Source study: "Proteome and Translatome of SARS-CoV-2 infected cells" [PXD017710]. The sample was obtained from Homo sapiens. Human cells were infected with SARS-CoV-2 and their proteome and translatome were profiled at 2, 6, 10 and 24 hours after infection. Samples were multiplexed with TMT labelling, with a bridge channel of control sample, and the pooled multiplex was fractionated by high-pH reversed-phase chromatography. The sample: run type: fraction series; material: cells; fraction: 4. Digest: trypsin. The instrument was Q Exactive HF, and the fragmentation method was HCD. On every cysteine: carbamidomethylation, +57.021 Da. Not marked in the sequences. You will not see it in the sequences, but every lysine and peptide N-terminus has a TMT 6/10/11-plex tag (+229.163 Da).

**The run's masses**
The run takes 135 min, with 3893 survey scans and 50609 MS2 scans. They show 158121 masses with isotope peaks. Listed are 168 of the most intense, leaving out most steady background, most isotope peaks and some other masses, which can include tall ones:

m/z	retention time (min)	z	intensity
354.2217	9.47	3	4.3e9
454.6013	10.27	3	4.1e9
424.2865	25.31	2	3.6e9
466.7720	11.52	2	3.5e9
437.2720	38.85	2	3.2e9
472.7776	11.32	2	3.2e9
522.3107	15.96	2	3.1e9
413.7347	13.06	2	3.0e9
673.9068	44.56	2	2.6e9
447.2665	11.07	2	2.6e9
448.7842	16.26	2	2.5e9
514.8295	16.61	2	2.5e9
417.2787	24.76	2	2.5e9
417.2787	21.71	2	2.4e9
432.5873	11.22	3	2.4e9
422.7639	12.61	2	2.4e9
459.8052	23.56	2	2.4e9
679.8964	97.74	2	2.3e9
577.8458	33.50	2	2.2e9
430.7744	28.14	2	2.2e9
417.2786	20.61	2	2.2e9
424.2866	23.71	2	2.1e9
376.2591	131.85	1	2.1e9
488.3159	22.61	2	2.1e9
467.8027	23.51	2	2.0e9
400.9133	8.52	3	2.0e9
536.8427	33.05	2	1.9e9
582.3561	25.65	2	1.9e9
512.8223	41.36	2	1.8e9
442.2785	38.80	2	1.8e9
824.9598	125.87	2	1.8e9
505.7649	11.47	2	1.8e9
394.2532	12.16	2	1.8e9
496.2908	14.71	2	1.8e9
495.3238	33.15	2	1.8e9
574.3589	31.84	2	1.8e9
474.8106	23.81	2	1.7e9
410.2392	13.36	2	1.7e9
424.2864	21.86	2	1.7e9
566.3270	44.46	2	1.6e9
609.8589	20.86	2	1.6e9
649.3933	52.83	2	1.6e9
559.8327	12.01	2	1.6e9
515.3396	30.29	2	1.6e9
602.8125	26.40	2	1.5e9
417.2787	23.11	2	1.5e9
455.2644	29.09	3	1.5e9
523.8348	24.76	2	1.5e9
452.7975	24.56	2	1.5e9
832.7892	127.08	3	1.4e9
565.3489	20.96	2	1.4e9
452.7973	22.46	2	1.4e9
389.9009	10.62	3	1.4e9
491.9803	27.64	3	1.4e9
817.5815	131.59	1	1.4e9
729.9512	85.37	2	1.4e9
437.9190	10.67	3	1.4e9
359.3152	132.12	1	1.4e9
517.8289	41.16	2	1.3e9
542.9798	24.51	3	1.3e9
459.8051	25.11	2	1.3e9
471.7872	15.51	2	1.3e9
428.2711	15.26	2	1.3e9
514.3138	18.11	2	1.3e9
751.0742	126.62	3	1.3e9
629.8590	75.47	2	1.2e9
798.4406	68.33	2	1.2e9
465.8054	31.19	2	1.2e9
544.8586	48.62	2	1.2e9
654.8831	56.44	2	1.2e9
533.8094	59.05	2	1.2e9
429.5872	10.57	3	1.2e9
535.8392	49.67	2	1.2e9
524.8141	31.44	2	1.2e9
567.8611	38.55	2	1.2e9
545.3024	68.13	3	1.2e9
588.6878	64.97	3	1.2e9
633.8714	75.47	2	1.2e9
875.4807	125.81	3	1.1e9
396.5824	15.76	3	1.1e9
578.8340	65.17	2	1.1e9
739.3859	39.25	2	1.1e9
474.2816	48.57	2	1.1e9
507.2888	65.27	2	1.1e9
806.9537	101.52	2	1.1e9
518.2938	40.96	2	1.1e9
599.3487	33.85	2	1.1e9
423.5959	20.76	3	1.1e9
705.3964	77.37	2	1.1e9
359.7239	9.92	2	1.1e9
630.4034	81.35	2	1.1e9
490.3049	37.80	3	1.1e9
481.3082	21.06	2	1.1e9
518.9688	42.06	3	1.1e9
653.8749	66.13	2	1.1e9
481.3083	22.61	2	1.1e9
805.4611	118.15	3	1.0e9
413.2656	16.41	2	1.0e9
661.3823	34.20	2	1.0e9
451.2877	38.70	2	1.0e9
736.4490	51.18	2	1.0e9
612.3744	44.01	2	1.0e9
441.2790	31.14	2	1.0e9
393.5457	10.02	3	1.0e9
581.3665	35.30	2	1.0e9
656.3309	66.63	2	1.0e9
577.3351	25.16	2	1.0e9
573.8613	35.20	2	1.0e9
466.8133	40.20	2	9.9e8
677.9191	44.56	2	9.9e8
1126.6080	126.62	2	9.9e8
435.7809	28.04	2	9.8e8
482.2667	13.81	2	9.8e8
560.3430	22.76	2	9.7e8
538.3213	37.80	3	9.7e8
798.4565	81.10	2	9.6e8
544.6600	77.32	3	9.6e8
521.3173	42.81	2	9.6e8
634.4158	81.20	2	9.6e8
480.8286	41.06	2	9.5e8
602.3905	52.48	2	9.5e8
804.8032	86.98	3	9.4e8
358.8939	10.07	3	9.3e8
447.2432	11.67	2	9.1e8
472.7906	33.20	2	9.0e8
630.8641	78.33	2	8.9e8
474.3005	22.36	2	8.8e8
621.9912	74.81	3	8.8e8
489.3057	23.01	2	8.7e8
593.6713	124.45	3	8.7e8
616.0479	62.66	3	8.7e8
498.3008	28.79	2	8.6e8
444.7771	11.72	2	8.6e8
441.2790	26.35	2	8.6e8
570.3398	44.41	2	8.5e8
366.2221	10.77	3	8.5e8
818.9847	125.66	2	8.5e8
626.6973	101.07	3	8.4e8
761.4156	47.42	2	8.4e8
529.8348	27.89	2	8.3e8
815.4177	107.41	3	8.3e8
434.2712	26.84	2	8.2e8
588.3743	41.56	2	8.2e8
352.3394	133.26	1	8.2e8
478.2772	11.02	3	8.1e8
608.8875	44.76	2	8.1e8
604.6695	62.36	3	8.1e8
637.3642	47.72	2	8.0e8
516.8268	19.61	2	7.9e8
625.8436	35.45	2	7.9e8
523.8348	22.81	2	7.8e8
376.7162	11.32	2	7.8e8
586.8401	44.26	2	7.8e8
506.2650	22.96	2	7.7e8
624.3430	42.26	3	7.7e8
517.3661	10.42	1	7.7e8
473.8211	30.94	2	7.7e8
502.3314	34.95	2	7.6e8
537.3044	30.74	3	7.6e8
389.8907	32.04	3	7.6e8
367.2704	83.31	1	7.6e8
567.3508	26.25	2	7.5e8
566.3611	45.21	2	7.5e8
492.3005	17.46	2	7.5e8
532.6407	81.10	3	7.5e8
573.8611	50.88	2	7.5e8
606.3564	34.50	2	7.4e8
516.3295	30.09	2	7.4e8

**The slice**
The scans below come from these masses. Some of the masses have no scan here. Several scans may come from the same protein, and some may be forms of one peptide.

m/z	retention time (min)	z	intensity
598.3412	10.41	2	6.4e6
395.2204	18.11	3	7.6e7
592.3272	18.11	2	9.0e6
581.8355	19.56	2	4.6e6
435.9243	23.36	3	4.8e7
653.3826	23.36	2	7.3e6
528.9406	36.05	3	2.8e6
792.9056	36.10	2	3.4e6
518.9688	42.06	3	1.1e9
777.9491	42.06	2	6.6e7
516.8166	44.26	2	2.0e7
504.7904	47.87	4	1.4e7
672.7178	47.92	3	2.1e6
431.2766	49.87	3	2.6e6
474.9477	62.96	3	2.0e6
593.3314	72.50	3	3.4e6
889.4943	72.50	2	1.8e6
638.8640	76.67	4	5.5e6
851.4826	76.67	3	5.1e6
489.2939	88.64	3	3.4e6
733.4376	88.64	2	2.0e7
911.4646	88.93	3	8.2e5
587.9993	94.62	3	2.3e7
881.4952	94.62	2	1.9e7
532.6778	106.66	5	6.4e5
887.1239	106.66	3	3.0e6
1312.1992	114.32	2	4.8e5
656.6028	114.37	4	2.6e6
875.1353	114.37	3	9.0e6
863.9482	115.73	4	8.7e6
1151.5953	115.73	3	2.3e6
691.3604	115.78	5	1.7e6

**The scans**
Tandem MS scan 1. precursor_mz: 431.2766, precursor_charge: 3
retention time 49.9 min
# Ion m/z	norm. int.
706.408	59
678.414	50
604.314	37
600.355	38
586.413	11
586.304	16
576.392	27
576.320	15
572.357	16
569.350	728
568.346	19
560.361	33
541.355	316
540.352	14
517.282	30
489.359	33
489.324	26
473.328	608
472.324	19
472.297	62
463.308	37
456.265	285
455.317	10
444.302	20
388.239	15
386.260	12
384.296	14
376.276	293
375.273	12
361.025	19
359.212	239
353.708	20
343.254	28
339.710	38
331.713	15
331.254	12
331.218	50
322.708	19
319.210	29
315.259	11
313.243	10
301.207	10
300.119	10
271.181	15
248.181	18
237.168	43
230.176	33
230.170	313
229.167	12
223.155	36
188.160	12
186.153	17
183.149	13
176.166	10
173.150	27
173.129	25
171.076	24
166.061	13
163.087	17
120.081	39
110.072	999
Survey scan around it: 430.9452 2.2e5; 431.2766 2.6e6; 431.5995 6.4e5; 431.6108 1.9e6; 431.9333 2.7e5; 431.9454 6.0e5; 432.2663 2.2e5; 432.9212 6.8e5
Top hit: EPIHIPK, 99%
From: Triple functional domain protein (TRIO, O75962)
Peak identities:
| m/z | ion |
|---|---|
| 110.072 | immonium H |
| 230.170 | intact tag |
| 237.168 | y2++ |
| 331.218 | a1+ |
| 353.708 | b4++ |
| 359.212 | b1+ |
| 376.276 | y1+ |
| 455.317 | y2-H2O+ |
| 456.265 | b2+ |
| 473.328 | y2+ |
| 541.355 | a3+ |
| 569.350 | b3+ |
| 586.413 | y3+ |
| 678.414 | a4+ |
| 706.408 | b4+ |

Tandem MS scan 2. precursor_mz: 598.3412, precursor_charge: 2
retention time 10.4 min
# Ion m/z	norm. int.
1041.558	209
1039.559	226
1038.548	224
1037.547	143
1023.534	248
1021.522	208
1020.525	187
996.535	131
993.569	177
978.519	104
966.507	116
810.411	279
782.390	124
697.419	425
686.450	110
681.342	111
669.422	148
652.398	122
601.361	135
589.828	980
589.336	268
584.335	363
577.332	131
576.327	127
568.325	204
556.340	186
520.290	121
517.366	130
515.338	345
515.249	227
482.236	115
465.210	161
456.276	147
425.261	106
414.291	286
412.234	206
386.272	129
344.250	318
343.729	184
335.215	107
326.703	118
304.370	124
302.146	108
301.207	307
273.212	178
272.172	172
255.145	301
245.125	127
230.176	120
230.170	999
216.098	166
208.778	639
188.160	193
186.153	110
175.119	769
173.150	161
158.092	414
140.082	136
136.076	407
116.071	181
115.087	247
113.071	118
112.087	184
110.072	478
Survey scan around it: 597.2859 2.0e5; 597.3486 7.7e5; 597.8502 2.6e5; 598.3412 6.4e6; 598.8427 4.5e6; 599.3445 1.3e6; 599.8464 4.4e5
Top hit: ALTHNGTPR, 90%
From: Ras-related GTP-binding protein C (RRAGC, Q9HB90)
Peak identities:
| m/z | ion |
|---|---|
| 110.072 | immonium H |
| 112.087 | immonium R-NH3 |
| 158.092 | y1-NH3+ |
| 175.119 | y1+ |
| 230.170 | intact tag |
| 255.145 | y2-NH3+ |
| 272.172 | y2+ |
| 273.212 | a1+ |
| 301.207 | b1+ |
| 326.703 | b4++ |
| 412.234 | b6++ |
| 414.291 | b2+ |
| 515.338 | b3+ |
| 589.336 | prec-H2O++ |
| 589.828 | prec-NH3++ |
| 652.398 | b4+ |
| 681.342 | y6+ |
| 782.390 | y7+ |

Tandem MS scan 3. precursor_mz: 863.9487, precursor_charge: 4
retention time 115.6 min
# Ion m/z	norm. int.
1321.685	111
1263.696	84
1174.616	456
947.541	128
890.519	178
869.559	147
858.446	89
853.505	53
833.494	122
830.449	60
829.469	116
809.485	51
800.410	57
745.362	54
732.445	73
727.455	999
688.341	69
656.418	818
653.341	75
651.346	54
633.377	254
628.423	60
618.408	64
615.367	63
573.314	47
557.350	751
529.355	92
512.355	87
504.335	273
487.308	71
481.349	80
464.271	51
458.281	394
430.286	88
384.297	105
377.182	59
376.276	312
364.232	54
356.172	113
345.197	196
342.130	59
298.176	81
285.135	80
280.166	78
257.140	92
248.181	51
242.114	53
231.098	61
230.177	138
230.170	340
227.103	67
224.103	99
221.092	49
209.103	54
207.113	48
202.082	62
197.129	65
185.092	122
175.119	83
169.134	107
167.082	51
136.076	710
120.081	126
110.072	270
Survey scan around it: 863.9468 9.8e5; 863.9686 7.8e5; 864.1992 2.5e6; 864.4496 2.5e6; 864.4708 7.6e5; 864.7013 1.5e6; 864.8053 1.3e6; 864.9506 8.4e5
Top hit: DLVVAYGTTENSPVTFAHFPEDTVEQK, 99%
From: Medium-chain acyl-CoA ligase ACSF2, mitochondrial (ACSF2, Q96CM8)
Peak identities:
| m/z | ion |
|---|---|
| 110.072 | immonium H |
| 120.081 | immonium F |
| 136.076 | immonium Y |
| 167.082 | int(SP-H2O) |
| 169.134 | int(PV-CO) |
| 185.092 | int(SP) |
| 197.129 | int(PV) |
| 202.082 | int(NS) |
| 209.103 | int(AH) |
| 221.092 | int(YG) |
| 227.103 | int(PE) |
| 230.170 | intact tag |
| 231.098 | int(TE) |
| 257.140 | int(HF-CO) |
| 280.166 | int(PVT-H2O) |
| 285.135 | int(HF) |
| 298.176 | int(PVT) |
| 342.130 | int(PED) |
| 345.197 | b1+ |
| 356.172 | int(FAH) |
| 376.276 | y1+ |
| 430.286 | a2+ |
| 458.281 | b2+ |
| 487.308 | y2-NH3+ |
| 504.335 | y2+ |
| 529.355 | a3+ |
| 557.350 | b3+ |
| 615.367 | y3-H2O+ |
| 628.423 | a4+ |
| 633.377 | y3+ |
| 653.341 | int(PVTFAH) |
| 656.418 | b4+ |
| 727.455 | b5+ |
| 732.445 | y4+ |
| 833.494 | y5+ |
| 890.519 | b6+ |
| 947.541 | b7+ |
| 1174.616 | y8+ |
| 1321.685 | y9+ |

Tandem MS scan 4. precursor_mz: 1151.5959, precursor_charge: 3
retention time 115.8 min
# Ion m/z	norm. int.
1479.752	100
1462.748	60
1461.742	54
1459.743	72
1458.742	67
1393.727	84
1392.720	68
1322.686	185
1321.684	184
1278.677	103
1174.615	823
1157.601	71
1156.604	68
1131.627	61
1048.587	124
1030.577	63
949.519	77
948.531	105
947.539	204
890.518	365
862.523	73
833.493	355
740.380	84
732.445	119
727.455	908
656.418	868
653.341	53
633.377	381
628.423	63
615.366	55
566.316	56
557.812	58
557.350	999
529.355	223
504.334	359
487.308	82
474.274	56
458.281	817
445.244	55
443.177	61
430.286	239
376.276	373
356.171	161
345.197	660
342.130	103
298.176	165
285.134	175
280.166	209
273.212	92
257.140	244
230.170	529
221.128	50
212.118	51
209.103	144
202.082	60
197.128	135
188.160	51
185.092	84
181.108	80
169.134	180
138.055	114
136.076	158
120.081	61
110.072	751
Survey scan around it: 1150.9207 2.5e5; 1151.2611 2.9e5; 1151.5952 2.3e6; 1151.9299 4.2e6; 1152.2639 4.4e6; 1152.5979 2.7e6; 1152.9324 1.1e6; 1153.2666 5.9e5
The same neutral mass as scan 3, at another charge and at about the same time. The peaks in common include that scan's b7+, y1+, y2+, y3+, y4+, y5+, y8+ and y9+.
Top hit: DLVVAYGTTENSPVTFAHFPEDTVEQK, 99%
From: Medium-chain acyl-CoA ligase ACSF2, mitochondrial (ACSF2, Q96CM8)
Peak identities:
| m/z | ion |
|---|---|
| 110.072 | immonium H |
| 120.081 | immonium F |
| 136.076 | immonium Y |
| 169.134 | int(PV-CO) |
| 181.108 | int(AH-CO) |
| 185.092 | int(SP) |
| 197.128 | int(PV) |
| 202.082 | int(NS) |
| 209.103 | int(AH) |
| 230.170 | intact tag |
| 257.140 | int(HF-CO) |
| 280.166 | int(PVT-H2O) |
| 285.134 | int(HF) |
| 298.176 | int(PVT) |
| 342.130 | int(PED) |
| 345.197 | b1+ |
| 356.171 | int(FAH) |
| 376.276 | y1+ |
| 430.286 | a2+ |
| 443.177 | int(PEDT) |
| 445.244 | int(PVTF) |
| 458.281 | b2+ |
| 487.308 | y2-NH3+ |
| 504.334 | y2+ |
| 529.355 | a3+ |
| 557.350 | b3+ |
| 615.366 | y3-H2O+ |
| 628.423 | a4+ |
| 633.377 | y3+ |
| 653.341 | int(PVTFAH) |
| 656.418 | b4+ |
| 727.455 | b5+ |
| 732.445 | y4+ |
| 833.493 | y5+ |
| 862.523 | a6+ |
| 890.518 | b6+ |
| 947.539 | b7+ |
| 1030.577 | b8-H2O+ |
| 1048.587 | b8+ |
| 1131.627 | b9-H2O+ |
| 1156.604 | y8-H2O+ |
| 1157.601 | y8-H2O+ isotope |
| 1174.615 | y8+ |
| 1278.677 | b10+ |
| 1321.684 | y9+ |
| 1322.686 | y9+ isotope |
| 1392.720 | b11+ |
| 1393.727 | b11+ isotope |
| 1458.742 | y10+ |
| 1459.743 | y10+ isotope |
| 1461.742 | b12-H2O+ |
| 1462.748 | b12-H2O+ isotope |
| 1479.752 | b12+ |

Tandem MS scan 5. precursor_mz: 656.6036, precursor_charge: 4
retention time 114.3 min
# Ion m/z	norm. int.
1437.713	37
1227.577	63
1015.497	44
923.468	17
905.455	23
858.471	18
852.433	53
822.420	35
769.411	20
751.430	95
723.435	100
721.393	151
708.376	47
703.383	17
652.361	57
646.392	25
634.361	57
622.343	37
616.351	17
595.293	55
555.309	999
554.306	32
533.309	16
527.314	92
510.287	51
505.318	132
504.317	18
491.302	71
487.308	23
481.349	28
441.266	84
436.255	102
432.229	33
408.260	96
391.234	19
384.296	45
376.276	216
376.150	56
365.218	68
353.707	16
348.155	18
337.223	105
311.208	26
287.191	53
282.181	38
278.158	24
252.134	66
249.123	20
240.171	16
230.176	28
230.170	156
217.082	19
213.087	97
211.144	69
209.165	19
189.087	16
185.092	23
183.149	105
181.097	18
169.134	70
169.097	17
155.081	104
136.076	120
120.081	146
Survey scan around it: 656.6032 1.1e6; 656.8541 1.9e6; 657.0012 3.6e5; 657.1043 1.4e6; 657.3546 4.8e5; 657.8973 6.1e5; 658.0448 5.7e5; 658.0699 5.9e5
Top hit: GPGNPVPGPLAPLPDYMSEEK, 99%
From: Pre-mRNA-processing-splicing factor 8 (PRPF8, Q6P2Q9)
Peak identities:
| m/z | ion |
|---|---|
| 136.076 | immonium Y |
| 155.081 | int(PG) |
| 169.097 | int(AP) |
| 183.149 | int(PL-CO) |
| 185.092 | int(PD-CO) |
| 189.087 | int(SE-CO) |
| 211.144 | int(PL) |
| 213.087 | int(PD) |
| 217.082 | int(SE) |
| 230.170 | intact tag |
| 252.134 | int(PGP) |
| 282.181 | int(PLA) |
| 287.191 | b1+ |
| 365.218 | int(PGPL) |
| 376.150 | int(PDY) |
| 376.276 | y1+ |
| 436.255 | int(PGPLA) |
| 441.266 | b3+ |
| 487.308 | y2-H2O+ |
| 505.318 | y2+ |
| 527.314 | a4+ |
| 533.309 | int(PGPLAP) |
| 555.309 | b4+ |
| 616.351 | y3-H2O+ |
| 634.361 | y3+ |
| 652.361 | b5+ |
| 703.383 | y4-H2O+ |
| 721.393 | y4+ |
| 723.435 | a6+ |
| 751.430 | b6+ |
| 852.433 | y5+ |
| 1015.497 | y6+ |
| 1227.577 | y8+ |
| 1437.713 | y10+ |

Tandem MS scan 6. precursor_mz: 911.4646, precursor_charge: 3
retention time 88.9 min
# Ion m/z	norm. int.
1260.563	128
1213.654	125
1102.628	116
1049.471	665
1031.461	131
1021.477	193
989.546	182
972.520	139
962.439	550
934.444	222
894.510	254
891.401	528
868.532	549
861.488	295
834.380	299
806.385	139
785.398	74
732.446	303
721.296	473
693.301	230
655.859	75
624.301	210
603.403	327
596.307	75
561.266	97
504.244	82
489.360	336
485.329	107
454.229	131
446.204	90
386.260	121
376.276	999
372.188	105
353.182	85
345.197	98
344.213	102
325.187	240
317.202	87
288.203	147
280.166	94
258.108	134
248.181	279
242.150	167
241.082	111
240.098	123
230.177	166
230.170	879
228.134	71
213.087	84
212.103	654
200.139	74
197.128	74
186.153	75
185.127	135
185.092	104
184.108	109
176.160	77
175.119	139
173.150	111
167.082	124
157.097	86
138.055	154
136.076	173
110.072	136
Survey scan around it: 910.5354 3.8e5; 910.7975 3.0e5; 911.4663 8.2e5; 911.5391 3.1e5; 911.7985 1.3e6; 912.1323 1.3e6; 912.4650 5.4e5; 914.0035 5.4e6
Top hit: NCGCLGASPNLEQLQEENLK, 99%
From: Arginine--tRNA ligase, cytoplasmic (RARS1, P54136)
Peak identities:
| m/z | ion |
|---|---|
| 157.097 | int(SP-CO) |
| 167.082 | int(SP-H2O) |
| 184.108 | int(PN-CO) |
| 185.092 | int(SP) |
| 200.139 | int(NL-CO) |
| 212.103 | int(PN) |
| 228.134 | int(NL) |
| 230.170 | intact tag |
| 240.098 | int(EQ-H2O) |
| 242.150 | int(QL) |
| 258.108 | int(EQ) |
| 325.187 | int(PNL) |
| 344.213 | b1+ |
| 376.276 | y1+ |
| 454.229 | int(PNLE) |
| 489.360 | y2+ |
| 504.244 | b2+ |
| 561.266 | b3+ |
| 603.403 | y3+ |
| 693.301 | a4+ |
| 721.296 | b4+ |
| 732.446 | y4+ |
| 806.385 | a5+ |
| 834.380 | b5+ |
| 861.488 | y5+ |
| 891.401 | b6+ |
| 934.444 | a7+ |
| 962.439 | b7+ |
| 972.520 | y6-NH3+ |
| 989.546 | y6+ |
| 1021.477 | a8+ |
| 1031.461 | b8-H2O+ |
| 1049.471 | b8+ |
| 1102.628 | y7+ |
| 1213.654 | y8-NH3+ |
| 1260.563 | b10+ |

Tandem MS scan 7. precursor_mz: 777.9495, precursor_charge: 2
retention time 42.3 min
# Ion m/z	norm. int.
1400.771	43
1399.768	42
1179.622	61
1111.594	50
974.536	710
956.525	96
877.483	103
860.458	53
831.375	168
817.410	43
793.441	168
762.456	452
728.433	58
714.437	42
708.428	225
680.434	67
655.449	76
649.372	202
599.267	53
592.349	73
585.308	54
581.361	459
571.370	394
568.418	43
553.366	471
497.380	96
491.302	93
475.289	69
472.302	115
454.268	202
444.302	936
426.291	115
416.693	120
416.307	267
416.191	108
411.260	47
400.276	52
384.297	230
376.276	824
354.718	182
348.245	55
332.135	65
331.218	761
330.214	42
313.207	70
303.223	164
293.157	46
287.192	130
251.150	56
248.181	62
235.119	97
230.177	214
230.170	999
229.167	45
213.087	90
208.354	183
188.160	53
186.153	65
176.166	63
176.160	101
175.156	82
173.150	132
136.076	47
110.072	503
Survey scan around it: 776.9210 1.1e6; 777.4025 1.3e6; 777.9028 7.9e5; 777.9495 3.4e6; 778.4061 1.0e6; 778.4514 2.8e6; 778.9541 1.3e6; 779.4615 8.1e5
Top hit: TLHPDLGTDK, 99%
From: L-lactate dehydrogenase A chain (LDHA, P00338)
Peak identities:
| m/z | ion |
|---|---|
| 110.072 | immonium H |
| 213.087 | int(PD) |
| 230.170 | intact tag |
| 235.119 | int(HP) |
| 251.150 | int(LH) |
| 303.223 | a1+ |
| 331.218 | b1+ |
| 376.276 | y1+ |
| 416.307 | a2+ |
| 426.291 | b2-H2O+ |
| 444.302 | b2+ |
| 491.302 | y2+ |
| 553.366 | a3+ |
| 581.361 | b3+ |
| 592.349 | y3+ |
| 599.267 | int(PDLGTD) |
| 649.372 | y4+ |
| 762.456 | y5+ |
| 793.441 | b5+ |
| 860.458 | y6-NH3+ |
| 877.483 | y6+ |
| 956.525 | y7-H2O+ |
| 974.536 | y7+ |
| 1111.594 | y8+ |
| 1179.622 | b9+ |

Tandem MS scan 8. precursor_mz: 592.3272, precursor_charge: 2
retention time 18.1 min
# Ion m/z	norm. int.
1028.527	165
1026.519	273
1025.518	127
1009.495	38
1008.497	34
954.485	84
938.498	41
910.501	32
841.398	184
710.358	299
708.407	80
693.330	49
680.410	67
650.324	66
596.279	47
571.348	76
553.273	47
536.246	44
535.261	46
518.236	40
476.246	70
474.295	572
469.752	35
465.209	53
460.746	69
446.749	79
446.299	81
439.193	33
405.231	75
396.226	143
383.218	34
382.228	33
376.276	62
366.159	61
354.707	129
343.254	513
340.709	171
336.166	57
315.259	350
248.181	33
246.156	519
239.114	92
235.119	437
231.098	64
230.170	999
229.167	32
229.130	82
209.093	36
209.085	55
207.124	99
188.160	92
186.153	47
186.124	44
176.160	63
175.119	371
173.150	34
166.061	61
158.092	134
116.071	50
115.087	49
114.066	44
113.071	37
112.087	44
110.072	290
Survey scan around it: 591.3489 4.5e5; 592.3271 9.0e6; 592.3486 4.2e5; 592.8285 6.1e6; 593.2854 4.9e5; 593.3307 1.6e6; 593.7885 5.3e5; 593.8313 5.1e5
Top hit: IMPHTEAR, 99%
From: Medium-chain acyl-CoA ligase ACSF2, mitochondrial (ACSF2, Q96CM8)
Peak identities:
| m/z | ion |
|---|---|
| 110.072 | immonium H |
| 112.087 | immonium R-NH3 |
| 158.092 | y1-NH3+ |
| 175.119 | y1+ |
| 207.124 | int(PH-CO) |
| 229.130 | y2-NH3+ |
| 230.170 | intact tag |
| 231.098 | int(TE) |
| 235.119 | int(PH) |
| 239.114 | int(HT) |
| 246.156 | y2+ |
| 315.259 | a1+ |
| 336.166 | int(PHT) |
| 343.254 | b1+ |
| 354.707 | b4++ |
| 366.159 | int(MPH) |
| 396.226 | b5-H2O++ |
| 405.231 | b5++ |
| 439.193 | int(HTEA) |
| 446.299 | a2+ |
| 460.746 | b6-H2O++ |
| 465.209 | int(PHTE) |
| 469.752 | b6++ |
| 474.295 | b2+ |
| 476.246 | y4+ |
| 536.246 | int(PHTEA) |
| 571.348 | b3+ |
| 596.279 | y5-NH3+ |
| 680.410 | a4+ |
| 693.330 | y6-NH3+ |
| 708.407 | b4+ |
| 710.358 | y6+ |
| 841.398 | y7+ |
| 910.501 | a6+ |
| 938.498 | b6+ |

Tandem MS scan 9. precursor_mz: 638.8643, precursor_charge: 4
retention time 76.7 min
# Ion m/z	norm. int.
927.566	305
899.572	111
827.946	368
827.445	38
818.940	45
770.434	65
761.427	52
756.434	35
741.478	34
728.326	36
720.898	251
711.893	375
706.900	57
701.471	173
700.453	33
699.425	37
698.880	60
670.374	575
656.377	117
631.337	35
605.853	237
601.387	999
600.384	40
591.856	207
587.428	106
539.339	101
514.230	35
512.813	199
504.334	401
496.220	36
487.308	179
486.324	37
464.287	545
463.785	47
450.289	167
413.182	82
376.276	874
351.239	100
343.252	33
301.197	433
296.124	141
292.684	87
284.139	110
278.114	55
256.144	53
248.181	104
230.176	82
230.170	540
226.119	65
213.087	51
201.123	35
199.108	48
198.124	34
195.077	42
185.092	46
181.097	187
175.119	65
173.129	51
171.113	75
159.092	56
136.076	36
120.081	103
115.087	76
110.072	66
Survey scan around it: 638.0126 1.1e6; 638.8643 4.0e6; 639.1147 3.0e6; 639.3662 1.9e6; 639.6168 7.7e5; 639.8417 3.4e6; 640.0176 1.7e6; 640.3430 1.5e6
Top hit: KNPEPWETVDPTVPQK, 99%
From: Normal mucosa of esophagus-specific gene 1 protein (NMES1, Q9C002)
Peak identities:
| m/z | ion |
|---|---|
| 159.092 | immonium W |
| 171.113 | int(PT-CO) |
| 173.129 | int(TV-CO) |
| 181.097 | int(PT-H2O) |
| 185.092 | int(DP-CO) |
| 198.124 | int(PQ-CO) |
| 199.108 | int(PT) |
| 201.123 | int(TV) |
| 213.087 | int(DP) |
| 226.119 | int(PQ) |
| 230.170 | intact tag |
| 256.144 | int(PW-CO) |
| 284.139 | int(PW) |
| 292.684 | y3-NH3++ |
| 301.197 | y3++ |
| 351.239 | b2++ |
| 376.276 | y1+ |
| 413.182 | int(EPW) |
| 464.287 | b4++ |
| 486.324 | y2-H2O+ |
| 487.308 | y2-NH3+ |
| 504.334 | y2+ |
| 512.813 | b5++ |
| 514.230 | int(PWET) |
| 587.428 | b1+ |
| 601.387 | y3+ |
| 605.853 | b6++ |
| 670.374 | b7++ |
| 700.453 | y4+ |
| 701.471 | b2+ |
| 711.893 | b8-H2O++ |
| 720.898 | b8++ |
| 728.326 | int(PWETVD) |
| 761.427 | b9-H2O++ |
| 770.434 | b9++ |
| 818.940 | b10-H2O++ |
| 827.946 | b10++ |
| 899.572 | a4+ |
| 927.566 | b4+ |

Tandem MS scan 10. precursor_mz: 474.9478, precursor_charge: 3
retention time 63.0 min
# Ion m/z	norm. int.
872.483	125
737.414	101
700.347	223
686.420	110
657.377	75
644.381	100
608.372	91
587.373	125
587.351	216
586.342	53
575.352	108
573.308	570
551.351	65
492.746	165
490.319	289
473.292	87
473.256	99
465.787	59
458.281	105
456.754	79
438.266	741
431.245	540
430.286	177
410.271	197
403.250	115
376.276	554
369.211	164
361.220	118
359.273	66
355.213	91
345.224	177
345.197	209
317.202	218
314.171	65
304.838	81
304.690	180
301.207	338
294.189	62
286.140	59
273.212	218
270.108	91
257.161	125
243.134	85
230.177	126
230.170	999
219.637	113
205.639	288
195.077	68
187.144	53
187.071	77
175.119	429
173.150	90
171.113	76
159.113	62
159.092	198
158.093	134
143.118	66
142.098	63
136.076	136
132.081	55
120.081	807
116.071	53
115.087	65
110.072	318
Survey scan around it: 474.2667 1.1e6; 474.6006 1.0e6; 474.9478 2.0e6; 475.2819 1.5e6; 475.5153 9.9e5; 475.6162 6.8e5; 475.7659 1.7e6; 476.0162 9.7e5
Top hit: AHLGEVLEAVR, 99%
From: Triple functional domain protein (TRIO, O75962)
Peak identities:
| m/z | ion |
|---|---|
| 110.072 | immonium H |
| 158.093 | y1-NH3+ |
| 175.119 | y1+ |
| 219.637 | b2++ |
| 230.170 | intact tag |
| 257.161 | y2-NH3+ |
| 273.212 | a1+ |
| 286.140 | int(GEV) |
| 301.207 | b1+ |
| 304.690 | b4++ |
| 314.171 | int(LEA) |
| 345.224 | y3+ |
| 369.211 | b5++ |
| 410.271 | a2+ |
| 438.266 | b2+ |
| 551.351 | b3+ |
| 587.351 | y5+ |
| 608.372 | b4+ |
| 686.420 | y6+ |
| 737.414 | b5+ |
| 872.483 | y8+ |

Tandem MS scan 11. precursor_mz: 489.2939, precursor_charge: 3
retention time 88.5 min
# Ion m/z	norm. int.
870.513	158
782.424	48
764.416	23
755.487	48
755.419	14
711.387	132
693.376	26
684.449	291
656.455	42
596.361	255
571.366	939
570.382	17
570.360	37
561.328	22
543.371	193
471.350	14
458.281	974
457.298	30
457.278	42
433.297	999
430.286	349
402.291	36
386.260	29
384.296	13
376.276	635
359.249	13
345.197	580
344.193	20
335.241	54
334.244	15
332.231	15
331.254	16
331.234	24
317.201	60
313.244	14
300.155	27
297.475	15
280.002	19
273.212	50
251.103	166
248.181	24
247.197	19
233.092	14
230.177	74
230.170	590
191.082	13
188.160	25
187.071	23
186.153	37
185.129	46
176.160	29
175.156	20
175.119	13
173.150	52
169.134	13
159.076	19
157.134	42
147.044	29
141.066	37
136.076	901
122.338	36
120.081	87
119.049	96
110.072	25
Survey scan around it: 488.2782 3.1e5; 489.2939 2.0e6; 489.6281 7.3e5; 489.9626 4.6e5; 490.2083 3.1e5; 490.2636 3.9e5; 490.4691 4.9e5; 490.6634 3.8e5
Top hit: DLILADYGK, 99%
From: Pre-mRNA-processing-splicing factor 8 (PRPF8, Q6P2Q9)
Peak identities:
| m/z | ion |
|---|---|
| 136.076 | immonium Y |
| 157.134 | int(LA-CO) |
| 159.076 | int(AD-CO) |
| 185.129 | int(LA) |
| 187.071 | int(AD) |
| 230.170 | intact tag |
| 300.155 | int(LAD) |
| 317.201 | a1+ |
| 345.197 | b1+ |
| 359.249 | y1-NH3+ |
| 376.276 | y1+ |
| 430.286 | a2+ |
| 433.297 | y2+ |
| 458.281 | b2+ |
| 543.371 | a3+ |
| 571.366 | b3+ |
| 596.361 | y3+ |
| 656.455 | a4+ |
| 684.449 | b4+ |
| 693.376 | y4-H2O+ |
| 711.387 | y4+ |
| 755.487 | b5+ |
| 764.416 | y5-H2O+ |
| 782.424 | y5+ |
| 870.513 | b6+ |

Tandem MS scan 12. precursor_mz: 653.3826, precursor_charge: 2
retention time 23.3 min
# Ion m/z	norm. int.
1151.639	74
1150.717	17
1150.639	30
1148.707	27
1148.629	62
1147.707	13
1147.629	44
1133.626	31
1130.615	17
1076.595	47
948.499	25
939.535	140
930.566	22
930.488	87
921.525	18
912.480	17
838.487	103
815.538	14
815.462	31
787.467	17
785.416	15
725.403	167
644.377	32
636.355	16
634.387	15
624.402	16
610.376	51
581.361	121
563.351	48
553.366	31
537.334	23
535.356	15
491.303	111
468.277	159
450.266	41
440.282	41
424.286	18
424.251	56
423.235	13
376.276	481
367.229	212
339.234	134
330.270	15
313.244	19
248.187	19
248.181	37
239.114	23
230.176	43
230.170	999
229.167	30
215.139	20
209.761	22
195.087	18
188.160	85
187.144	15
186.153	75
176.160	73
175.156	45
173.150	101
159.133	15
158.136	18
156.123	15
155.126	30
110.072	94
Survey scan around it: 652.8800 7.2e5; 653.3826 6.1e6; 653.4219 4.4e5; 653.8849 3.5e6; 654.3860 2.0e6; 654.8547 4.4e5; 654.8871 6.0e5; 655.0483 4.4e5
Top hit: HTLAYDK, 98%
From: Pre-mRNA-processing-splicing factor 8 (PRPF8, Q6P2Q9)
Peak identities:
| m/z | ion |
|---|---|
| 110.072 | immonium H |
| 187.144 | int(TL-CO) |
| 215.139 | int(TL) |
| 230.170 | intact tag |
| 339.234 | a1+ |
| 367.229 | b1+ |
| 376.276 | y1+ |
| 440.282 | a2+ |
| 450.266 | b2-H2O+ |
| 468.277 | b2+ |
| 491.303 | y2+ |
| 553.366 | a3+ |
| 563.351 | b3-H2O+ |
| 581.361 | b3+ |
| 634.387 | b4-H2O+ |
| 636.355 | y3-H2O+ |
| 644.377 | prec-H2O++ |
| 725.403 | y4+ |
| 787.467 | a5+ |
| 815.462 | b5+ |
| 838.487 | y5+ |
| 912.480 | b6-H2O+ |
| 921.525 | y6-H2O+ |
| 930.488 | b6+ |
| 939.535 | y6+ |

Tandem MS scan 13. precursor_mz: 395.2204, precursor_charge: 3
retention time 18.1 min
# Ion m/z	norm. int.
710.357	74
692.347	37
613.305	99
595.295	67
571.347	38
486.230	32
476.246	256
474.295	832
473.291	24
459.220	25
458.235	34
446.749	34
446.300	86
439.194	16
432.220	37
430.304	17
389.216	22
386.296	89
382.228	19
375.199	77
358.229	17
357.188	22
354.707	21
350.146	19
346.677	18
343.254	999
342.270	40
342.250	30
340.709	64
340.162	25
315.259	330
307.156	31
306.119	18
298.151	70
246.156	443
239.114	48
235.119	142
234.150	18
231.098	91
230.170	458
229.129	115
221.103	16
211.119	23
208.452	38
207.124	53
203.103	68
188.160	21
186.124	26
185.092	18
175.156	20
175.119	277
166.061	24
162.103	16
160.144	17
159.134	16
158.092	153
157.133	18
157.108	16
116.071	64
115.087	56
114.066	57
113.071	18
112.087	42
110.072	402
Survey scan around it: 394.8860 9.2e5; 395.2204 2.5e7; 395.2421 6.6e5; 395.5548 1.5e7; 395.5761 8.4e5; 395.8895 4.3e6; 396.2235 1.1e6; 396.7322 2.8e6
Same neutral mass as scan 8, in a different charge state and at about the same time. Shared peaks include that scan's b1+, b2+, b3+, b4++, y1+, y2+, y4+ and y6+.
Top hit: IMPHTEAR, 99%
From: Medium-chain acyl-CoA ligase ACSF2, mitochondrial (ACSF2, Q96CM8)
Peak identities:
| m/z | ion |
|---|---|
| 110.072 | immonium H |
| 112.087 | immonium R-NH3 |
| 157.108 | y1-H2O+ |
| 158.092 | y1-NH3+ |
| 175.119 | y1+ |
| 203.103 | int(TE-CO) |
| 207.124 | int(PH-CO) |
| 211.119 | int(HT-CO) |
| 221.103 | int(HT-H2O) |
| 229.129 | y2-NH3+ |
| 230.170 | intact tag |
| 231.098 | int(TE) |
| 235.119 | int(PH) |
| 239.114 | int(HT) |
| 246.156 | y2+ |
| 298.151 | y5-H2O++ |
| 307.156 | y5++ |
| 315.259 | a1+ |
| 343.254 | b1+ |
| 346.677 | y6-H2O++ |
| 354.707 | b4++ |
| 357.188 | y3-H2O+ |
| 375.199 | y3+ |
| 389.216 | prec-H2O+++ |
| 439.194 | int(HTEA) |
| 446.300 | a2+ |
| 458.235 | y4-H2O+ |
| 459.220 | y4-NH3+ |
| 474.295 | b2+ |
| 476.246 | y4+ |
| 571.347 | b3+ |
| 595.295 | y5-H2O+ |
| 613.305 | y5+ |
| 692.347 | y6-H2O+ |
| 710.357 | y6+ |

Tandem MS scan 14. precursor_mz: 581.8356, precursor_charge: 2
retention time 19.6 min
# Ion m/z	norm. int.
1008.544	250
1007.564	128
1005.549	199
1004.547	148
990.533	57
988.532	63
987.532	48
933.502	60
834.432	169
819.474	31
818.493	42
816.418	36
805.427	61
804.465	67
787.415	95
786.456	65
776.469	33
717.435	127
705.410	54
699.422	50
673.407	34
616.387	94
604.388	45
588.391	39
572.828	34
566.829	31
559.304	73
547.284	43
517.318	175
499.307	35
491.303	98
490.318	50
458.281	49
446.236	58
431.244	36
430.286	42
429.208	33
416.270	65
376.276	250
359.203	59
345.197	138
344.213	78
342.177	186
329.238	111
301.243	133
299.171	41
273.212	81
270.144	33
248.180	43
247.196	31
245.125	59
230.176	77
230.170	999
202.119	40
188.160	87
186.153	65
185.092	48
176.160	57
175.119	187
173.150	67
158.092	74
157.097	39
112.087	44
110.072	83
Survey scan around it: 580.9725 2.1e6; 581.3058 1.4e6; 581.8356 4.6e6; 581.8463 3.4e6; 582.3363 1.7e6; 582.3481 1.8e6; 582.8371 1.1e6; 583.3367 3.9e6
Top hit: VSTVTSPSR, 99%
From: Protein ELYS (AHCTF1, Q8WYP5)
Peak identities:
| m/z | ion |
|---|---|
| 112.087 | immonium R-NH3 |
| 158.092 | y1-NH3+ |
| 175.119 | y1+ |
| 230.170 | intact tag |
| 245.125 | y2-NH3+ |
| 301.243 | a1+ |
| 329.238 | b1+ |
| 342.177 | y3-NH3+ |
| 359.203 | y3+ |
| 416.270 | b2+ |
| 429.208 | y4-NH3+ |
| 446.236 | y4+ |
| 499.307 | b3-H2O+ |
| 517.318 | b3+ |
| 547.284 | y5+ |
| 572.828 | prec-H2O++ |
| 588.391 | a4+ |
| 616.387 | b4+ |
| 699.422 | b5-H2O+ |
| 717.435 | b5+ |
| 776.469 | a6+ |
| 786.456 | b6-H2O+ |
| 804.465 | b6+ |
| 816.418 | y8-H2O+ |
| 834.432 | y8+ |

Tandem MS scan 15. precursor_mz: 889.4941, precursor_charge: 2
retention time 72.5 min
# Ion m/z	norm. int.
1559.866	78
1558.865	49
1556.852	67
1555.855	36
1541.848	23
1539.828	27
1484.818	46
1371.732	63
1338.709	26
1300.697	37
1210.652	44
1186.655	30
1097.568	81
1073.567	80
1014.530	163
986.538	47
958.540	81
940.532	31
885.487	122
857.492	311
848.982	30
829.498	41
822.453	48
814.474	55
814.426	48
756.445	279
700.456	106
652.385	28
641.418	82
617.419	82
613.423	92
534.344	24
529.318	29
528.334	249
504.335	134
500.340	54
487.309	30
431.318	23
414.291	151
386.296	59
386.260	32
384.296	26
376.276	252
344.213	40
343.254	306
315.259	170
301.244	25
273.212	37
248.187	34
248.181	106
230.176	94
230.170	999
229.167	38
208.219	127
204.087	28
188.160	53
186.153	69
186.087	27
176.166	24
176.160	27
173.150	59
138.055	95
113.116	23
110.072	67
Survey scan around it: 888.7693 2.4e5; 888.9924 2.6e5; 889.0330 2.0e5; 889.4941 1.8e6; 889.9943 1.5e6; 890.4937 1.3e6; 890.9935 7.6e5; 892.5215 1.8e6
Top hit: LANIDEEM[Oxidation]LQK, 99%
From: Arginine--tRNA ligase, cytoplasmic (RARS1, P54136)
Peak identities:
| m/z | ion |
|---|---|
| 230.170 | intact tag |
| 315.259 | a1+ |
| 343.254 | b1+ |
| 376.276 | y1+ |
| 386.296 | a2+ |
| 414.291 | b2+ |
| 487.309 | y2-NH3+ |
| 500.340 | a3+ |
| 504.335 | y2+ |
| 528.334 | b3+ |
| 613.423 | a4+ |
| 617.419 | y3+ |
| 641.418 | b4+ |
| 700.456 | y4-CH4SO+ |
| 756.445 | b5+ |
| 829.498 | y5-CH4SO+ |
| 857.492 | a6+ |
| 885.487 | b6+ |
| 958.540 | y6-CH4SO+ |
| 986.538 | a7+ |
| 1014.530 | b7+ |
| 1073.567 | y7-CH4SO+ |
| 1097.568 | b8-CH4SO+ |
| 1186.655 | y8-CH4SO+ |
| 1210.652 | b9-CH4SO+ |
| 1300.697 | y9-CH4SO+ |
| 1338.709 | b10-CH4SO+ |
| 1371.732 | y10-CH4SO+ |

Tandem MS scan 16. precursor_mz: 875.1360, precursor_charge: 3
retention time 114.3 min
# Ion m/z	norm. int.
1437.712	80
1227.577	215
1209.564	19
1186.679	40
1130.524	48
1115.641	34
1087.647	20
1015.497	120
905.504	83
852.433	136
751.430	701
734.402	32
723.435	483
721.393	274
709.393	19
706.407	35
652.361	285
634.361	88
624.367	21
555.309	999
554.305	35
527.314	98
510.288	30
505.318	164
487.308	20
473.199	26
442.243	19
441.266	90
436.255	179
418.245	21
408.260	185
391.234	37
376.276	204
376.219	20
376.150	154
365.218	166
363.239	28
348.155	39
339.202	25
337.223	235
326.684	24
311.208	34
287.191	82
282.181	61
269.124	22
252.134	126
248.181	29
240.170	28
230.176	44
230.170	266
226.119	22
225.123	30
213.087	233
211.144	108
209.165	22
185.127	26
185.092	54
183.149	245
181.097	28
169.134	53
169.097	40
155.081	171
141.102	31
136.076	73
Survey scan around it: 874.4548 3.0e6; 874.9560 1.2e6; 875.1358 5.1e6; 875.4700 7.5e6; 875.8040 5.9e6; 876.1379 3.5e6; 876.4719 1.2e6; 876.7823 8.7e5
Same neutral mass as scan 5, at another charge and at about the same time. Recurring here: scan 5's y1+, y2+, y3+, y4+, y5+, y6+, y8+ and y10+.
Top hit: GPGNPVPGPLAPLPDYMSEEK, 99%
From: Pre-mRNA-processing-splicing factor 8 (PRPF8, Q6P2Q9)
Peak identities:
| m/z | ion |
|---|---|
| 136.076 | immonium Y |
| 141.102 | int(AP-CO) |
| 155.081 | int(PG) |
| 169.097 | int(AP) |
| 183.149 | int(PL-CO) |
| 185.092 | int(PD-CO) |
| 185.127 | int(LA) |
| 211.144 | int(PL) |
| 213.087 | int(PD) |
| 230.170 | intact tag |
| 252.134 | int(PGP) |
| 269.124 | int(PGN) |
| 282.181 | int(PLA) |
| 287.191 | b1+ |
| 339.202 | int(GPLA) |
| 365.218 | int(PGPL) |
| 376.150 | int(PDY) |
| 376.276 | y1+ |
| 436.255 | int(PGPLA) |
| 441.266 | b3+ |
| 487.308 | y2-H2O+ |
| 505.318 | y2+ |
| 527.314 | a4+ |
| 555.309 | b4+ |
| 624.367 | a5+ |
| 634.361 | y3+ |
| 652.361 | b5+ |
| 721.393 | y4+ |
| 723.435 | a6+ |
| 734.402 | b6-NH3+ |
| 751.430 | b6+ |
| 852.433 | y5+ |
| 905.504 | b8+ |
| 1015.497 | y6+ |
| 1087.647 | a10+ |
| 1115.641 | b10+ |
| 1130.524 | y7+ |
| 1186.679 | b11+ |
| 1209.564 | y8-H2O+ |
| 1227.577 | y8+ |
| 1437.712 | y10+ |

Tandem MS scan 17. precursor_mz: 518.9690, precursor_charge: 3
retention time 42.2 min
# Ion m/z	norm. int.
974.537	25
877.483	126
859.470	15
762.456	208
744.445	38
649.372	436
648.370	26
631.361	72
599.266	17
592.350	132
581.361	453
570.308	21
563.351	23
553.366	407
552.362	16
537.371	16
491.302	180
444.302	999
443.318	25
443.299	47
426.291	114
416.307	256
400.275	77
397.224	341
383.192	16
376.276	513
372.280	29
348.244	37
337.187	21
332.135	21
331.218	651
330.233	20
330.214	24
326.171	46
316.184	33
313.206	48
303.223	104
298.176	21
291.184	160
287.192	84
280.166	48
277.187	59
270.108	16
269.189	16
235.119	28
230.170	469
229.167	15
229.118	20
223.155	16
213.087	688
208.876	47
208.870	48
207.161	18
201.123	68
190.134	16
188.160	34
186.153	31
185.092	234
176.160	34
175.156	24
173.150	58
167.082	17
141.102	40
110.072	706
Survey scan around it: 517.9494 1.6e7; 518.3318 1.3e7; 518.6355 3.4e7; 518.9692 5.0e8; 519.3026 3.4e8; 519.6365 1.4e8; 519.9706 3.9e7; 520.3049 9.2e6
The same neutral mass as scan 7, at another charge and at about the same time. The peaks in common include that scan's b3+, y1+, y2+, y3+, y4+, y5+, y6+ and y7+.
Top hit: TLHPDLGTDK, 99%
From: L-lactate dehydrogenase A chain (LDHA, P00338)
Peak identities:
| m/z | ion |
|---|---|
| 110.072 | immonium H |
| 185.092 | int(PD-CO) |
| 201.123 | int(DL-CO) |
| 213.087 | int(PD) |
| 229.118 | int(DL) |
| 230.170 | intact tag |
| 235.119 | int(HP) |
| 291.184 | b3++ |
| 303.223 | a1+ |
| 316.184 | y4-H2O++ |
| 326.171 | int(PDL) |
| 331.218 | b1+ |
| 376.276 | y1+ |
| 383.192 | int(PDLG) |
| 397.224 | b5++ |
| 416.307 | a2+ |
| 426.291 | b2-H2O+ |
| 444.302 | b2+ |
| 491.302 | y2+ |
| 553.366 | a3+ |
| 563.351 | b3-H2O+ |
| 581.361 | b3+ |
| 592.350 | y3+ |
| 599.266 | int(PDLGTD) |
| 631.361 | y4-H2O+ |
| 649.372 | y4+ |
| 744.445 | y5-H2O+ |
| 762.456 | y5+ |
| 859.470 | y6-H2O+ |
| 877.483 | y6+ |
| 974.537 | y7+ |

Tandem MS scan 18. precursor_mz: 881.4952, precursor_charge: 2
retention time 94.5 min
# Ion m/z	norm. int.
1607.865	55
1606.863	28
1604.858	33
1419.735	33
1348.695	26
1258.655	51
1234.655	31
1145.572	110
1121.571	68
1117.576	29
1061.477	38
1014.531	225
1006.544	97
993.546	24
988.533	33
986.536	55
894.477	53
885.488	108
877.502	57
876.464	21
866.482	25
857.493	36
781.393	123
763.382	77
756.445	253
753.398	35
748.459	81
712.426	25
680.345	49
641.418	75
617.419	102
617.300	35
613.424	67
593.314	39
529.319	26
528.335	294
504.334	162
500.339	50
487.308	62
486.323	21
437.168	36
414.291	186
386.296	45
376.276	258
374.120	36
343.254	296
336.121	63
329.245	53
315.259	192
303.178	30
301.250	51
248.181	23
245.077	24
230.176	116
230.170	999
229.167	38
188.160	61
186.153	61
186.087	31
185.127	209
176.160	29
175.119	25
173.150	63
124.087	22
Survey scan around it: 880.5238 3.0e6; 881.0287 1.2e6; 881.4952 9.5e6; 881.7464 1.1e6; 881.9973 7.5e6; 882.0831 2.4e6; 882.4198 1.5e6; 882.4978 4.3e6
Relative to scan 15, the neutral mass is about 16.00 Da lighter. The peaks in common include scan 15's b3+, b4+, b5+, b6+, b7+, y1+, y2+ and y3+.
Top hit: LANIDEEMLQK, 99%
From: Arginine--tRNA ligase, cytoplasmic (RARS1, P54136)
Peak identities:
| m/z | ion |
|---|---|
| 186.087 | int(AN) |
| 230.170 | intact tag |
| 245.077 | int(DE) |
| 315.259 | a1+ |
| 343.254 | b1+ |
| 374.120 | int(DEE) |
| 376.276 | y1+ |
| 386.296 | a2+ |
| 414.291 | b2+ |
| 486.323 | y2-H2O+ |
| 487.308 | y2-NH3+ |
| 500.339 | a3+ |
| 504.334 | y2+ |
| 528.335 | b3+ |
| 613.424 | a4+ |
| 617.419 | y3+ |
| 641.418 | b4+ |
| 748.459 | y4+ |
| 756.445 | b5+ |
| 857.493 | a6+ |
| 877.502 | y5+ |
| 885.488 | b6+ |
| 986.536 | a7+ |
| 988.533 | y6-H2O+ |
| 1006.544 | y6+ |
| 1014.531 | b7+ |
| 1117.576 | a8+ |
| 1121.571 | y7+ |
| 1145.572 | b8+ |
| 1234.655 | y8+ |
| 1258.655 | b9+ |
| 1348.695 | y9+ |
| 1419.735 | y10+ |

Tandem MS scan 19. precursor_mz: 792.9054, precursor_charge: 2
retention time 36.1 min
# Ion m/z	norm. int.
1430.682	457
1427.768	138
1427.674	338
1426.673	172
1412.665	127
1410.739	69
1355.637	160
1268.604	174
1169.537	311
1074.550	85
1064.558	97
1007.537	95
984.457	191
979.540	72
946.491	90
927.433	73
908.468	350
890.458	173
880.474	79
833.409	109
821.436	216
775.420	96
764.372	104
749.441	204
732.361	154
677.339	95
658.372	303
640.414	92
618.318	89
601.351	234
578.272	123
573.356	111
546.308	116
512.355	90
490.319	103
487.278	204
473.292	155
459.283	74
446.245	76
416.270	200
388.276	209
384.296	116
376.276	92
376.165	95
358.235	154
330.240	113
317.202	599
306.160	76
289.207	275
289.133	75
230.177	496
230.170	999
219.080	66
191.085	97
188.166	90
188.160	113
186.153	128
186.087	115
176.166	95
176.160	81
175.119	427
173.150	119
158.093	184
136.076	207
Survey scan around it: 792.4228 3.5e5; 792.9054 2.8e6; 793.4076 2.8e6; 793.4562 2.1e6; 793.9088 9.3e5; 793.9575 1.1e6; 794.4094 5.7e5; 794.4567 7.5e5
Top hit: SVGQGYSVGQSMR, 99%
From: Activity-dependent neuroprotector homeobox protein (ADNP, Q9H2P0)
Peak identities:
| m/z | ion |
|---|---|
| 136.076 | immonium Y |
| 158.093 | y1-NH3+ |
| 175.119 | y1+ |
| 186.087 | int(GQ) |
| 191.085 | int(SM-CO) |
| 219.080 | int(SM) |
| 230.170 | intact tag |
| 289.133 | y2-NH3+ |
| 289.207 | a1+ |
| 306.160 | y2+ |
| 317.202 | b1+ |
| 376.165 | y3-NH3+ |
| 388.276 | a2+ |
| 416.270 | b2+ |
| 473.292 | b3+ |
| 573.356 | a4+ |
| 578.272 | y5+ |
| 601.351 | b4+ |
| 658.372 | b5+ |
| 677.339 | y6+ |
| 764.372 | y7+ |
| 821.436 | b6+ |
| 880.474 | a7+ |
| 890.458 | b7-H2O+ |
| 908.468 | b7+ |
| 927.433 | y8+ |
| 979.540 | a8+ |
| 984.457 | y9+ |
| 1007.537 | b8+ |
| 1064.558 | b9+ |
| 1169.537 | y11+ |
| 1268.604 | y12+ |

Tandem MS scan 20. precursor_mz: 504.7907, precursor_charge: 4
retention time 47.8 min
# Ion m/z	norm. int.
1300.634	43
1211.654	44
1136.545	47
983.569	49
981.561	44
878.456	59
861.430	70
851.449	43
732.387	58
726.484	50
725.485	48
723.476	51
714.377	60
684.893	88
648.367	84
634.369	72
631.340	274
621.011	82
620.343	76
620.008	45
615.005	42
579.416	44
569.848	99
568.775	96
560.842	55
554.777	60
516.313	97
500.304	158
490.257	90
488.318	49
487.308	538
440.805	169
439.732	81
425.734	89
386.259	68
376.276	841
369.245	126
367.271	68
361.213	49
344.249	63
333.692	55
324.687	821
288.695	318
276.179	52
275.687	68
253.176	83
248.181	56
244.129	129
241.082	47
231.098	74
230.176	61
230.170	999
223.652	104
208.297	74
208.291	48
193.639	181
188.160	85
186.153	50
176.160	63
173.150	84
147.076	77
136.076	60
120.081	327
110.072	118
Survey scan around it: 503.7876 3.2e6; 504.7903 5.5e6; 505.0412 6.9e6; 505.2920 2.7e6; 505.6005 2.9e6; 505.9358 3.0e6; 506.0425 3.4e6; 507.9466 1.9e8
Top hit: RFDTEEEFKK, 99%
From: Arginine--tRNA ligase, cytoplasmic (RARS1, P54136)
Peak identities:
| m/z | ion |
|---|---|
| 120.081 | immonium F |
| 193.639 | b1++ |
| 230.170 | intact tag |
| 231.098 | int(TE) |
| 324.687 | b3++ |
| 367.271 | y2++ |
| 376.276 | y1+ |
| 439.732 | b5++ |
| 440.805 | y3++ |
| 516.313 | b2-NH3+ |
| 560.842 | y5-H2O++ |
| 568.775 | b7++ |
| 569.848 | y5++ |
| 631.340 | b3-NH3+ |
| 634.369 | y6++ |
| 648.367 | b3+ |
| 684.893 | y7++ |
| 732.387 | b4-NH3+ |
| 861.430 | b5-NH3+ |
| 878.456 | b5+ |
| 1136.545 | b7+ |

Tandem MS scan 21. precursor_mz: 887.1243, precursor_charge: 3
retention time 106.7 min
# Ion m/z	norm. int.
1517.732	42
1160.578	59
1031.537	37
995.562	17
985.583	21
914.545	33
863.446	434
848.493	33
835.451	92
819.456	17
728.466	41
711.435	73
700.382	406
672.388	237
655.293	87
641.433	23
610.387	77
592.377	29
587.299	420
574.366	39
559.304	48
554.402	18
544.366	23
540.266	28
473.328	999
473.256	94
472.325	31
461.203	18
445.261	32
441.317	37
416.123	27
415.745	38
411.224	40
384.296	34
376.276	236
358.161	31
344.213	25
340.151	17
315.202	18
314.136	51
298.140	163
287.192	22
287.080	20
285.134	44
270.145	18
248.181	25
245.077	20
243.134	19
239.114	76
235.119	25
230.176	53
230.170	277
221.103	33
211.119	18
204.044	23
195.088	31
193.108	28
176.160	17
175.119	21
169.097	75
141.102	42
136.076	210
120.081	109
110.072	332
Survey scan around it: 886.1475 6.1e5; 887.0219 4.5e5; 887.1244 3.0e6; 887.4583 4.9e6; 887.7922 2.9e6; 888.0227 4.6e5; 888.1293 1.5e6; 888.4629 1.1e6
Top hit: GGENIYPAELEDFFHTHPK, 99%
From: Medium-chain acyl-CoA ligase ACSF2, mitochondrial (ACSF2, Q96CM8)
Peak identities:
| m/z | ion |
|---|---|
| 110.072 | immonium H |
| 120.081 | immonium F |
| 136.076 | immonium Y |
| 141.102 | int(PA-CO) |
| 169.097 | int(PA) |
| 211.119 | int(HT-CO) |
| 221.103 | int(HT-H2O) |
| 230.170 | intact tag |
| 235.119 | int(HP) |
| 239.114 | int(HT) |
| 243.134 | int(EL) |
| 245.077 | int(ED) |
| 285.134 | int(FH) |
| 287.192 | b1+ |
| 298.140 | int(PAE) |
| 340.151 | int(LED-H2O) |
| 344.213 | b2+ |
| 358.161 | int(LED) |
| 376.276 | y1+ |
| 411.224 | int(PAEL) |
| 415.745 | y5-H2O++ |
| 445.261 | a3+ |
| 461.203 | int(YPAE) |
| 473.256 | b3+ |
| 473.328 | y2+ |
| 540.266 | int(PAELE) |
| 559.304 | a4+ |
| 587.299 | b4+ |
| 592.377 | y3-H2O+ |
| 610.387 | y3+ |
| 655.293 | int(PAELED) |
| 672.388 | a5+ |
| 700.382 | b5+ |
| 711.435 | y4+ |
| 835.451 | a6+ |
| 848.493 | y5+ |
| 863.446 | b6+ |
| 995.562 | y6+ |
| 1031.537 | b8+ |
| 1160.578 | b9+ |
| 1517.732 | b12+ |

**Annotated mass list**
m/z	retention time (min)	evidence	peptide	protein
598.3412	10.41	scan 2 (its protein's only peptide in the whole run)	ALTHNGTPR	RRAGC (rests on one peptide)
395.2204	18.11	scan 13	IMPHTEAR	ACSF2
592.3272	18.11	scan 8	IMPHTEAR	ACSF2
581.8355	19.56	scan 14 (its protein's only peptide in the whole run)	VSTVTSPSR	AHCTF1 (rests on one peptide)
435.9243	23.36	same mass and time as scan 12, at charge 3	HTLAYDK	PRPF8
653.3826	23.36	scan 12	HTLAYDK	PRPF8
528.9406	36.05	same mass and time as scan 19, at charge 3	SVGQGYSVGQSMR	ADNP
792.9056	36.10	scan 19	SVGQGYSVGQSMR	ADNP
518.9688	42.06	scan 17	TLHPDLGTDK	LDHA
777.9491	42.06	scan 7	TLHPDLGTDK	LDHA
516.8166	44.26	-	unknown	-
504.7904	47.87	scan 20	RFDTEEEFKK	RARS1
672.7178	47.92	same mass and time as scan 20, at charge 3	RFDTEEEFKK	RARS1
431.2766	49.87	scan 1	EPIHIPK	TRIO
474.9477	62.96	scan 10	AHLGEVLEAVR	TRIO
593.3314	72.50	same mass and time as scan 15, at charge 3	LANIDEEM[Oxidation]LQK	RARS1
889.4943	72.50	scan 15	LANIDEEM[Oxidation]LQK	RARS1
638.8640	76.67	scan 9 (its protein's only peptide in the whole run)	KNPEPWETVDPTVPQK	NMES1 (rests on one peptide)
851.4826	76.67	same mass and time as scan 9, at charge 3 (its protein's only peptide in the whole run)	KNPEPWETVDPTVPQK	NMES1 (rests on one peptide)
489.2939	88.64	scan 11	DLILADYGK	PRPF8
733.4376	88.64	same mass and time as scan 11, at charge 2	DLILADYGK	PRPF8
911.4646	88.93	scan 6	NCGCLGASPNLEQLQEENLK	RARS1
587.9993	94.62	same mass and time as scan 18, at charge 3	LANIDEEMLQK	RARS1
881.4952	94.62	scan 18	LANIDEEMLQK	RARS1
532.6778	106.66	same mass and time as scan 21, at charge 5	GGENIYPAELEDFFHTHPK	ACSF2
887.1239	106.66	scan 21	GGENIYPAELEDFFHTHPK	ACSF2
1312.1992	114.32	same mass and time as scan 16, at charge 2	GPGNPVPGPLAPLPDYMSEEK	PRPF8
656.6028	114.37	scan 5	GPGNPVPGPLAPLPDYMSEEK	PRPF8
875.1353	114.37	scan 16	GPGNPVPGPLAPLPDYMSEEK	PRPF8
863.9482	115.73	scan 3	DLVVAYGTTENSPVTFAHFPEDTVEQK	ACSF2
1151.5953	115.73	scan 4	DLVVAYGTTENSPVTFAHFPEDTVEQK	ACSF2
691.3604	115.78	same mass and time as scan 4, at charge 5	DLVVAYGTTENSPVTFAHFPEDTVEQK	ACSF2

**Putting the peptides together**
- Scans 1 and 10: 2 peptides of Triple functional domain protein (TRIO, O75962). These scans cover residues 1603-1609 and 2894-2904 of its 3097 residues.
- Scans 3, 4, 8, 13 and 21: 3 peptides of Medium-chain acyl-CoA ligase ACSF2, mitochondrial (ACSF2, Q96CM8). These scans cover residues 403-429, 436-443 and 516-534 of its 615 residues.
- Scans 5, 11, 12 and 16: 3 peptides of Pre-mRNA-processing-splicing factor 8 (PRPF8, Q6P2Q9). These scans cover residues 9-29, 1428-1434 and 1985-1993 of its 2335 residues.
- Scans 6, 15, 18 and 20: 3 peptides of Arginine--tRNA ligase, cytoplasmic (RARS1, P54136). These scans cover residues 31-50, 279-288 and 547-557 of its 660 residues.